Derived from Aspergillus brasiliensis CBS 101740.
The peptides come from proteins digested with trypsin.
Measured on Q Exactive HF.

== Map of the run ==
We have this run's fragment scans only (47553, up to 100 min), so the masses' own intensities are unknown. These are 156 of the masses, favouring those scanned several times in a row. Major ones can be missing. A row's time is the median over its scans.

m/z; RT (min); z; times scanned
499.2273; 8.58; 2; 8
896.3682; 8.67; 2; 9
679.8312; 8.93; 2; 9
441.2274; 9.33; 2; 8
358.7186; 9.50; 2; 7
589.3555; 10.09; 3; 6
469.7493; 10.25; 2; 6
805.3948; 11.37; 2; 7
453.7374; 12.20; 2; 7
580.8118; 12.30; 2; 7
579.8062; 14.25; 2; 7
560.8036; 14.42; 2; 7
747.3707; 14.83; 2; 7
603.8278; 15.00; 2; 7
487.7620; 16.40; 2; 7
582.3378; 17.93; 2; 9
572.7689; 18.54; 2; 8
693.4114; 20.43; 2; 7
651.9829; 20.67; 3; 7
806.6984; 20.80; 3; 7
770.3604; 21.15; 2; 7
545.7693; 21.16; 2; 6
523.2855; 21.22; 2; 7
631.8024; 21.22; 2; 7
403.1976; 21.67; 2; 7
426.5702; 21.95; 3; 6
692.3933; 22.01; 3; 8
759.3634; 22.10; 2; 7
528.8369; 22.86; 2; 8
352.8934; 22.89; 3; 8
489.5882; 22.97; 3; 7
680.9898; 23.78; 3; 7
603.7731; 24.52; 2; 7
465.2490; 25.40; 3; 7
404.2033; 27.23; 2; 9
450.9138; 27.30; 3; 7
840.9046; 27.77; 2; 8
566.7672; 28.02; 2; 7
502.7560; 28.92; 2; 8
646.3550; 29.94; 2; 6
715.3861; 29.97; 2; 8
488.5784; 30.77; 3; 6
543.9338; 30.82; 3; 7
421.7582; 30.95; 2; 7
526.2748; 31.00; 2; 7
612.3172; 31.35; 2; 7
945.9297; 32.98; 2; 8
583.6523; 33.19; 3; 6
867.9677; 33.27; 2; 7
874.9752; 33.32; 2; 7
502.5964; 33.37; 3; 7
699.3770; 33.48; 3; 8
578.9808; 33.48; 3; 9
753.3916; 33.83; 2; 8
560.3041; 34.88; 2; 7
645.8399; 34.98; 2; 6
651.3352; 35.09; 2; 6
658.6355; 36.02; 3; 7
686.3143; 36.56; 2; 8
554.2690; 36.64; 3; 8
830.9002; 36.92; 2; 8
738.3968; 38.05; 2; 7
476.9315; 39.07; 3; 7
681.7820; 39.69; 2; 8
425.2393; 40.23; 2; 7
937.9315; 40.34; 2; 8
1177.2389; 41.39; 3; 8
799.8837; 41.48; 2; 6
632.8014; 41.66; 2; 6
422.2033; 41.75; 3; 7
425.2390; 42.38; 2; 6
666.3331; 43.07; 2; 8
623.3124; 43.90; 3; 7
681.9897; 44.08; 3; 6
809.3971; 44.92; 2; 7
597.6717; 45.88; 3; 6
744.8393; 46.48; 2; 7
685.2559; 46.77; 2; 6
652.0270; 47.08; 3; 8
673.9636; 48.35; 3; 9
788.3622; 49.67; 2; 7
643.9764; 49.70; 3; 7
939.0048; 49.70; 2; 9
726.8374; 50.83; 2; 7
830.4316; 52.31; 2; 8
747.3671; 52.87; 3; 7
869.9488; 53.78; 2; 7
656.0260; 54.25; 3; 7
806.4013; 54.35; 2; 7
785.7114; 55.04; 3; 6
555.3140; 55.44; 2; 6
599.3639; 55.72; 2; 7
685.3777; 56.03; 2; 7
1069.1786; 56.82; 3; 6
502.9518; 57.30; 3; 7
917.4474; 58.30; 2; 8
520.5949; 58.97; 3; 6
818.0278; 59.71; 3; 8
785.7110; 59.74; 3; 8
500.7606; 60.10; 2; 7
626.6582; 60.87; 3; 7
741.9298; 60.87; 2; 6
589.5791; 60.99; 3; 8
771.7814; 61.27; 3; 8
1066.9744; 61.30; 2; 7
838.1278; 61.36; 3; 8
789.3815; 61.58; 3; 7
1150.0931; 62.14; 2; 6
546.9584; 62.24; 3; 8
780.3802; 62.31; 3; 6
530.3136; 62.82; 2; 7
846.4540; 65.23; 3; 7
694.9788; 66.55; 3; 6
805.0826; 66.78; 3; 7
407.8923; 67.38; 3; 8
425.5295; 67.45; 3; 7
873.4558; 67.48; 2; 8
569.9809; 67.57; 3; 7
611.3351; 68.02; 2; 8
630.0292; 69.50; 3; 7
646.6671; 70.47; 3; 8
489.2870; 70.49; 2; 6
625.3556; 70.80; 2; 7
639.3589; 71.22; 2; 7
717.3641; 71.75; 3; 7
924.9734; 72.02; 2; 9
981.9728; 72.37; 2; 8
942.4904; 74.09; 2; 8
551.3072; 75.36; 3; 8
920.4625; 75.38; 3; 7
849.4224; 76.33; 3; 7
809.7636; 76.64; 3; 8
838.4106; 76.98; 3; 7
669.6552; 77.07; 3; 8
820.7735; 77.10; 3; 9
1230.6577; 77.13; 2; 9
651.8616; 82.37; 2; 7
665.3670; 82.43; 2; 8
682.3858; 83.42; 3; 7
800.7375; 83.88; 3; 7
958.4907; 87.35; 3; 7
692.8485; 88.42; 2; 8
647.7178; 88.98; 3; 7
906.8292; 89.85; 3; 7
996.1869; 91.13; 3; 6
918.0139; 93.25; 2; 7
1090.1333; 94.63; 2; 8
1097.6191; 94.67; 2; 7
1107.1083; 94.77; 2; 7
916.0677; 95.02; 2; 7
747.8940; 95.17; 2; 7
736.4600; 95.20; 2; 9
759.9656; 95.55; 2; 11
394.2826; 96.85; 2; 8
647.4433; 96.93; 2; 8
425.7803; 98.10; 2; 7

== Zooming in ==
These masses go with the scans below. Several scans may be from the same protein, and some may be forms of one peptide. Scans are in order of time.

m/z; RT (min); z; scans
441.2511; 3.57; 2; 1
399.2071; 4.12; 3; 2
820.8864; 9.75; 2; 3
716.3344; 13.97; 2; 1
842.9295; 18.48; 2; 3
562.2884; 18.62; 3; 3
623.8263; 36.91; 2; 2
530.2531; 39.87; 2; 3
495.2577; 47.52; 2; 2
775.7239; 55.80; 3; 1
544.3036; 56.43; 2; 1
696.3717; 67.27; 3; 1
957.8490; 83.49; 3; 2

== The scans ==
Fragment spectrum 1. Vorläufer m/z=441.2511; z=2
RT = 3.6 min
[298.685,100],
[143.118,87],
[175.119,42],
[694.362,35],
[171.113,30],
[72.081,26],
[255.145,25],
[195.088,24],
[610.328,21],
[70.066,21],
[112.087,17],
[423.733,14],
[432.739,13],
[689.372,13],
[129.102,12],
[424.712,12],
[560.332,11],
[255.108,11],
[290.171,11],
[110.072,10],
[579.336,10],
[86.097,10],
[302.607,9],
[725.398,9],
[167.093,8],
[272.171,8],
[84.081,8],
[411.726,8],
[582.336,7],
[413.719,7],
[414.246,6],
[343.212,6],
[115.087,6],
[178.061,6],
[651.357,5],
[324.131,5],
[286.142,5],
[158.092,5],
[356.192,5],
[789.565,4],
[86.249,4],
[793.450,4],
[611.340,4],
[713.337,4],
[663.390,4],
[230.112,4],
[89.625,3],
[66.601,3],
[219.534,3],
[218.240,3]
Explained peaks: 70.066 imm. P | 72.081 imm. V | 112.087 imm. R-NH3 | 143.118 a2 | 158.092 y1-NH3 | 171.113 b2 | 175.119 y1 | 255.145 y2-NH3 | 272.171 y2 | 286.142 b3 | 290.171 y5-NH3++ | 298.685 y5++ | 343.212 y3 | 356.192 y6++ | 432.739 p-NH3++ | 579.336 y5-NH3 | 582.336 a6 | 610.328 b6 | 689.372 b7-H2O | 694.362 y6-NH3
Proposed peptide: AVDRPAPR
Estimated confidence: 0.60
Also possible: -
Protein: Hyaluronan/mRNA-binding protein domain-containing protein (ASPBRDRAFT_51804, A0A1L9UWQ5), if the peptide is right

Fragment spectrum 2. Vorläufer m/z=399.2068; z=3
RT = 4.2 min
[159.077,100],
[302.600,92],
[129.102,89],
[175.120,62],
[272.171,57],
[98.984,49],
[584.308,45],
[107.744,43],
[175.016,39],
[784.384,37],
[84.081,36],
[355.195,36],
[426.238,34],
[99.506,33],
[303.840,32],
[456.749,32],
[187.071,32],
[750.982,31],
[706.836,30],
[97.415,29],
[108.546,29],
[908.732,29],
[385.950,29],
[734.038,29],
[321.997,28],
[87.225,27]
Explained peaks: 84.081 imm. K-NH3 | 159.077 a2 | 175.120 y1 | 187.071 b2 | 272.171 y2 | 355.195 PKE internal | 456.749 y8++ | 584.308 y5 | 784.384 y7
Proposed peptide: DAPKEAPSQPR
Estimated confidence: 0.99
Also possible: -
Protein: Hyaluronan/mRNA-binding protein domain-containing protein (ASPBRDRAFT_51804, A0A1L9UWQ5)

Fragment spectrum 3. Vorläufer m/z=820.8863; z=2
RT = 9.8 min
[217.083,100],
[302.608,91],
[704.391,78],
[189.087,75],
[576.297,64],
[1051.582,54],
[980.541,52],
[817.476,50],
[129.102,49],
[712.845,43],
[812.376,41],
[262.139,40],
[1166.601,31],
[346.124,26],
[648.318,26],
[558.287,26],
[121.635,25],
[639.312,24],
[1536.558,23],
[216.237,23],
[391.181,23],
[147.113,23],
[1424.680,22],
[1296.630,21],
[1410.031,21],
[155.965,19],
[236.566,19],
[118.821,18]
Explained peaks: 129.102 y1-H2O | 147.113 y1 | 189.087 a2 | 217.083 b2 | 262.139 y2 | 346.124 b3 | 391.181 y3 | 558.287 y5-H2O | 576.297 y5 | 639.312 y11-H2O++ | 648.318 y11++ | 704.391 y6 | 712.845 y12++ | 812.376 p-NH3++ | 817.476 y7 | 980.541 y8 | 1051.582 y9 | 1166.601 y10 | 1424.680 y12
Proposed peptide: SEEEDAYIKGKEDK
Estimated confidence: 0.99
Also possible: -
Protein: Hyaluronan/mRNA-binding protein domain-containing protein (ASPBRDRAFT_51804, A0A1L9UWQ5)

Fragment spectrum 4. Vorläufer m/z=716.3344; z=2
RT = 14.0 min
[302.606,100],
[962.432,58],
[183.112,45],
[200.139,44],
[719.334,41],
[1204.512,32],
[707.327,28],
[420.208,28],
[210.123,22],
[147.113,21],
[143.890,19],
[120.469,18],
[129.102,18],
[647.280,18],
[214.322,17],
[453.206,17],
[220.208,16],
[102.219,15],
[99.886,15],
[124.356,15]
Explained peaks: 129.102 y1-H2O | 147.113 y1 | 200.139 a2 | 210.123 b2-H2O | 420.208 y4 | 453.206 y8++ | 707.327 p-H2O++ | 719.334 y7 | 962.432 y9 | 1204.512 y11
Proposed peptide: QVNQGWGNQSGEK
Estimated confidence: 0.99
Also possible: -
Protein: Hyaluronan/mRNA-binding protein domain-containing protein (ASPBRDRAFT_51804, A0A1L9UWQ5)

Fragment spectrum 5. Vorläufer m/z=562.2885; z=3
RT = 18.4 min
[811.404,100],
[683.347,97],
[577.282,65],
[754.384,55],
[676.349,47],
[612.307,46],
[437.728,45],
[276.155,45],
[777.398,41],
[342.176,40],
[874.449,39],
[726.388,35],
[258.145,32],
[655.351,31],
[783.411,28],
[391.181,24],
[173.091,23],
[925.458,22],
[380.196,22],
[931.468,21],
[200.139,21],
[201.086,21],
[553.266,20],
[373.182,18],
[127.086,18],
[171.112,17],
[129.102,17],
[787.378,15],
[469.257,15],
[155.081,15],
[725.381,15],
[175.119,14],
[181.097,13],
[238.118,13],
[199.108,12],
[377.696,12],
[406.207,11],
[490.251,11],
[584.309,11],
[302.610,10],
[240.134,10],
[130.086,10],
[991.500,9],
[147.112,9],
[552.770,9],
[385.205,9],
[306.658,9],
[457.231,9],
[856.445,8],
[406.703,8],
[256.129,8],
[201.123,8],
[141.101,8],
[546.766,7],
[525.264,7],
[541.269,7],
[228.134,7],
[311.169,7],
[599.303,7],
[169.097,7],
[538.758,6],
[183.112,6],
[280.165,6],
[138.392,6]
Explained peaks: 127.086 GP-CO internal | 129.102 y1-H2O | 130.086 y1-NH3 | 141.101 PA-CO internal | 147.112 y1 | 155.081 GP internal | 169.097 PA internal | 171.112 PT-CO internal | 181.097 PT-H2O internal | 183.112 TV-H2O internal | 199.108 PT internal | 201.123 TV internal | 238.118 GPT-H2O internal | 240.134 PAA internal | 256.129 GPT internal | 258.145 y2-H2O | 276.155 y2 | 306.658 b6++ | 311.169 PAAA internal | 342.176 b7++ | 373.182 b3 | 377.696 b8++ | 380.196 y7-H2O++ | 385.205 PTVS internal | 391.181 y3 | 406.207 b9++ | 437.728 y8++ | 457.231 y9-H2O++ | 490.251 y4 | 541.269 b5 | 577.282 y5 | 599.303 y13-H2O++ | 612.307 b6 | 655.351 a7 | 676.349 y6 | 683.347 b7 | 726.388 a8 | 754.384 b8 | 777.398 y7 | 783.411 a9 | 811.404 b9 | 856.445 y8-H2O | 874.449 y8 | 931.468 y9 | 991.500 b11-H2O
Proposed peptide: SERPAAAAGPTVSVDEK
Estimated confidence: 0.99
Also possible: -
Protein: Hyaluronan/mRNA-binding protein domain-containing protein (ASPBRDRAFT_51804, A0A1L9UWQ5)

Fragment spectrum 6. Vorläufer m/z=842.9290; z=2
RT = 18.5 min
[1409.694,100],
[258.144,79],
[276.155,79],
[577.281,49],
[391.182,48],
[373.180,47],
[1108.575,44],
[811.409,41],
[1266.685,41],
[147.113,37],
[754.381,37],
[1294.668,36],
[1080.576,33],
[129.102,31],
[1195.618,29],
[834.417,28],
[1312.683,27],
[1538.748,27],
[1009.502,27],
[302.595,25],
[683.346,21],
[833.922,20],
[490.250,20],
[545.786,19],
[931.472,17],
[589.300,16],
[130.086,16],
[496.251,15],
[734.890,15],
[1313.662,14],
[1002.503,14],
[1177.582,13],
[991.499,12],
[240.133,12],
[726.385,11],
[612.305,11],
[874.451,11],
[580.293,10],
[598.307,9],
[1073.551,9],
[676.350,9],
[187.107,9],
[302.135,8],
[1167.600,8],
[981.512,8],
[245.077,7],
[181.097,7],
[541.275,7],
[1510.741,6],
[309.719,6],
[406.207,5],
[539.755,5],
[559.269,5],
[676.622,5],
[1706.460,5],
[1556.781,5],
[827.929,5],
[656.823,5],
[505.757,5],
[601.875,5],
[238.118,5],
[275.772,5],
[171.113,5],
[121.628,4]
Same neutral mass as scan 5, at another charge and at about the same time. Recurring here: scan 5's y1, y2, y3, y4, y5, y6, y8 and y9.
Explained peaks: 129.102 y1-H2O | 130.086 y1-NH3 | 147.113 y1 | 187.107 VS internal | 240.133 PAA internal | 245.077 DE internal | 258.144 y2-H2O | 276.155 y2 | 302.135 SVD internal | 373.180 b3 | 391.182 y3 | 406.207 b9++ | 490.250 y4 | 496.251 b11-H2O++ | 541.275 b5 | 545.786 b12-H2O++ | 559.269 y5-H2O | 577.281 y5 | 589.300 b13-H2O++ | 598.307 b13++ | 612.305 b6 | 676.350 y6 | 683.346 b7 | 726.385 y15-NH3++ | 734.890 y15++ | 754.381 b8 | 811.409 b9 | 833.922 p-H2O++ | 834.417 p-NH3++ | 874.451 y8 | 931.472 y9 | 981.512 a11 | 991.499 b11-H2O | 1002.503 y10 | 1009.502 b11 | 1073.551 y11 | 1080.576 a12 | 1108.575 b12 | 1177.582 b13-H2O | 1195.618 b13 | 1266.685 a14 | 1294.668 b14 | 1312.683 y14 | 1409.694 b15 | 1510.741 a16 | 1538.748 b16
Proposed peptide: SERPAAAAGPTVSVDEK
Estimated confidence: 0.99
Also possible: -
Protein: Hyaluronan/mRNA-binding protein domain-containing protein (ASPBRDRAFT_51804, A0A1L9UWQ5)

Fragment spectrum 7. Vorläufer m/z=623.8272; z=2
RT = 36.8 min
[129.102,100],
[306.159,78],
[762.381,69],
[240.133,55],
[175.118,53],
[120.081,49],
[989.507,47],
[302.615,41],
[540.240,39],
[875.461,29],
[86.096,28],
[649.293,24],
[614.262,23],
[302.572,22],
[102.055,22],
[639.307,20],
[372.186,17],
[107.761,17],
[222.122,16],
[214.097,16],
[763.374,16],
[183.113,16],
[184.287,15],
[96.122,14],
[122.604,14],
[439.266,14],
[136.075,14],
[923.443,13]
Explained peaks: 86.096 imm. L/I | 102.055 a1 | 175.118 y1 | 240.133 b2-H2O | 306.159 y2 | 372.186 b3 | 649.293 y5 | 762.381 y6 | 875.461 y7 | 989.507 y8
Proposed peptide: EKNILEVDMR
Estimated confidence: 0.99
Also possible: -
Protein: Hyaluronan/mRNA-binding protein domain-containing protein (ASPBRDRAFT_51804, A0A1L9UWQ5)

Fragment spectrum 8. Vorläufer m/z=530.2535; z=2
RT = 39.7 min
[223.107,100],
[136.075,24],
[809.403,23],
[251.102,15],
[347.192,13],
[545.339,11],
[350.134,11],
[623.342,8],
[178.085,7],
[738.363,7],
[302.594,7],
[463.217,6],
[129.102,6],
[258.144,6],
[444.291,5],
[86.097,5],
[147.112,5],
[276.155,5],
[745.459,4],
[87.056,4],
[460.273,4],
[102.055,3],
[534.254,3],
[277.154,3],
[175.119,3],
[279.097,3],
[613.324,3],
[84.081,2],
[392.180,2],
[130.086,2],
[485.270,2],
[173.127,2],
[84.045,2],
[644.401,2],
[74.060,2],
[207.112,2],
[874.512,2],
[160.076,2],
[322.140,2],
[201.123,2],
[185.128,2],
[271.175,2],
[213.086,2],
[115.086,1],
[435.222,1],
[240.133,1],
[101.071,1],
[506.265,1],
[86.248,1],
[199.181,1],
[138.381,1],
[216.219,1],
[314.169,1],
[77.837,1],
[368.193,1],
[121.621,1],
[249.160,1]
Explained peaks: 84.045 imm. E-H2O | 84.081 imm. K-NH3 | 86.097 imm. L/I | 102.055 imm. E | 129.102 y1-H2O | 130.086 y1-NH3 | 136.075 imm. Y | 147.112 y1 | 185.128 LA internal | 223.107 a2 | 249.160 YL-CO internal | 251.102 b2 | 258.144 y2-H2O | 276.155 y2 | 277.154 YL internal | 279.097 DY internal | 314.169 LAE internal | 322.140 b3 | 347.192 y3 | 350.134 YAD internal | 392.180 DYL internal | 460.273 y4 | 463.217 ADYL internal | 623.342 y5 | 738.363 y6 | 809.403 y7
Proposed peptide: SYADYLAEK
Estimated confidence: 0.99
Also possible: -
Protein: Hyaluronan/mRNA-binding protein domain-containing protein (ASPBRDRAFT_51804, A0A1L9UWQ5)
Apparently also in the isolation window: AAKDVQVETVTGVLR, 3+, precursor 529.30. Ions: 175.119 y1 | 271.175 b3 | 444.291 y4 | 485.270 b5 | 545.339 y5 | 745.459 y7

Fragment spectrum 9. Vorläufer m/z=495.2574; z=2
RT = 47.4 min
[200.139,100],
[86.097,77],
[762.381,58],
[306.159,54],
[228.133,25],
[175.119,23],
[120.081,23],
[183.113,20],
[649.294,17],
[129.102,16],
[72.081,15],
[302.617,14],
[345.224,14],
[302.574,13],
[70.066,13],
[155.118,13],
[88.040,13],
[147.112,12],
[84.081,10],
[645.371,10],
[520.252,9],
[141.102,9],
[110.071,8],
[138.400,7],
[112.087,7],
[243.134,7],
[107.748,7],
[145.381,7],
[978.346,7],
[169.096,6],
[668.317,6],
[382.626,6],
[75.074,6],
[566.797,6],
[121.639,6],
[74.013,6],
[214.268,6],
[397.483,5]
Relative to scan 7, the neutral mass is about 257.14 Da lighter. Shared peaks include scan 7's y1, y2, y5 and y6.
Explained peaks: 72.081 imm. V | 86.097 imm. L/I | 88.040 imm. D | 112.087 imm. R-NH3 | 175.119 y1 | 200.139 a2 | 228.133 b2 | 243.134 LE internal | 306.159 y2 | 520.252 y4 | 649.294 y5 | 762.381 y6
Proposed peptide: NILEVDMR
Estimated confidence: 0.99
Also possible: -
Protein: Hyaluronan/mRNA-binding protein domain-containing protein (ASPBRDRAFT_51804, A0A1L9UWQ5)

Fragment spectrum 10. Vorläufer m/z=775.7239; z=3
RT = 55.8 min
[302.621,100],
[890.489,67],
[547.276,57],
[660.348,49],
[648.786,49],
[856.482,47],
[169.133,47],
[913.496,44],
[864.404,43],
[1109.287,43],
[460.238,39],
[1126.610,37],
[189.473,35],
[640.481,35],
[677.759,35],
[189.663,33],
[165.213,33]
Explained peaks: 460.238 y4 | 547.276 y5 | 660.348 y6 | 856.482 y8 | 913.496 y9
Proposed peptide: ALHVNGGFEEGADLGPVISPESK selected as M+2
Estimated confidence: 0.40
Also possible: ALHVN[Deamidated]GGFEEGADLGPVISPESK selected as M+1 (prob. 0.20)
Either deamidation, or the instrument picked a heavier isotope.
Protein: methylmalonate-semialdehyde dehydrogenase (CoA acylating) (ASPBRDRAFT_39874, A0A1L9USJ9), if the peptide is right

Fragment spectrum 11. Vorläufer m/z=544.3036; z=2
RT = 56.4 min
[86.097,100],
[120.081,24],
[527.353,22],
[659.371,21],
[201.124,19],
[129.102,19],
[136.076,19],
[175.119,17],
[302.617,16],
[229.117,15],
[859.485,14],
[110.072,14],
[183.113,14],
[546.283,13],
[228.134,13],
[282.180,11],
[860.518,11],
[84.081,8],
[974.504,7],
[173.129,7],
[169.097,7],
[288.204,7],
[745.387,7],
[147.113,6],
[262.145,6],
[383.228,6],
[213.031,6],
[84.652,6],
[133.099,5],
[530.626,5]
Explained peaks: 86.097 imm. L/I | 175.119 y1 | 201.124 a2 | 229.117 b2 | 288.204 y2 | 546.283 y4 | 659.371 y5 | 859.485 y7 | 974.504 y8
Proposed peptide: IDSLIEEIR
Estimated confidence: 0.99
Also possible: -
Protein: Phosphoglycerate mutase (ASPBRDRAFT_207095, A0A1L9UJ92)

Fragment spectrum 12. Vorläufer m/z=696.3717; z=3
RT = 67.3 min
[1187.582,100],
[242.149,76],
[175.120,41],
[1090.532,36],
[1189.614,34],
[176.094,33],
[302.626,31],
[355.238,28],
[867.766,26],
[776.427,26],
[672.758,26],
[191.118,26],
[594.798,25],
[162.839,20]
Explained peaks: 175.120 y1 | 242.149 b2 | 355.238 b3 | 1090.532 y9 | 1187.582 y10
Proposed peptide: LQIVESTKPPGFDAWLER selected as M+1
Estimated confidence: 0.90
Also possible: -
Protein: NADH-ubiquinone oxidoreductase 299 kDa subunit (ASPBRDRAFT_169948, A0A1L9UWY3)

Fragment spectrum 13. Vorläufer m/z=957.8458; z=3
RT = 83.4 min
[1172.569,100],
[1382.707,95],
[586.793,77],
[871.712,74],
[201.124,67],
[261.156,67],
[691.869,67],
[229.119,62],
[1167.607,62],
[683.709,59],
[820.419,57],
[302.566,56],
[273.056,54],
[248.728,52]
Explained peaks: 201.124 a2 | 229.119 b2 | 586.793 y10++ | 691.869 y12++ | 1172.569 y10 | 1382.707 y12
Proposed peptide: DIEAGQVGVNVPIPVPLPM[Oxidation]FSFTGNKK selected as M+1
Estimated confidence: 0.55
Also possible: -
Protein: methylmalonate-semialdehyde dehydrogenase (CoA acylating) (ASPBRDRAFT_39874, A0A1L9USJ9), if the peptide is right

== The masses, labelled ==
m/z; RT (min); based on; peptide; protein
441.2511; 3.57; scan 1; AVDRPAPR (uncertain); Hyaluronan/mRNA-binding protein domain-containing protein (A0A1L9UWQ5), if the peptide is right
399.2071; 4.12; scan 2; DAPKEAPSQPR; Hyaluronan/mRNA-binding protein domain-containing protein (A0A1L9UWQ5)
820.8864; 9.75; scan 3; SEEEDAYIKGKEDK; Hyaluronan/mRNA-binding protein domain-containing protein (A0A1L9UWQ5)
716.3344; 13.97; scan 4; QVNQGWGNQSGEK; Hyaluronan/mRNA-binding protein domain-containing protein (A0A1L9UWQ5)
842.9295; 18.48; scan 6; SERPAAAAGPTVSVDEK; Hyaluronan/mRNA-binding protein domain-containing protein (A0A1L9UWQ5)
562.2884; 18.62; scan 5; SERPAAAAGPTVSVDEK; Hyaluronan/mRNA-binding protein domain-containing protein (A0A1L9UWQ5)
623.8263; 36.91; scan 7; EKNILEVDMR; Hyaluronan/mRNA-binding protein domain-containing protein (A0A1L9UWQ5)
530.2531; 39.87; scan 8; SYADYLAEK; Hyaluronan/mRNA-binding protein domain-containing protein (A0A1L9UWQ5)
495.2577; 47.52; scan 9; NILEVDMR; Hyaluronan/mRNA-binding protein domain-containing protein (A0A1L9UWQ5)
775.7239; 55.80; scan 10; ALHVNGGFEEGADLGPVISPESK selected as M+2 (only a guess); methylmalonate-semialdehyde dehydrogenase (CoA acylating) (A0A1L9USJ9), if the peptide is right
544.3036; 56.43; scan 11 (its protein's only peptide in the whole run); IDSLIEEIR; Phosphoglycerate mutase (A0A1L9UJ92) (rests on one peptide)
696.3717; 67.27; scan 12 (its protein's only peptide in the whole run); LQIVESTKPPGFDAWLER selected as M+1; NADH-ubiquinone oxidoreductase 299 kDa subunit (A0A1L9UWY3) (rests on one peptide)
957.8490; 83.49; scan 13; DIEAGQVGVNVPIPVPLPM[Oxidation]FSFTGNKK selected as M+1 (uncertain); methylmalonate-semialdehyde dehydrogenase (CoA acylating) (A0A1L9USJ9), if the peptide is right

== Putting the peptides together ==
- Scans 2, 3, 4, 5, 6, 7, 8 and 9: 7 peptides of Hyaluronan/mRNA-binding protein domain-containing protein (ASPBRDRAFT_51804, A0A1L9UWQ5). These scans cover residues 43-53, 122-134, 170-178, 211-224, 233-242 and 276-292 of its 300 residues. Scan 1 may belong here too.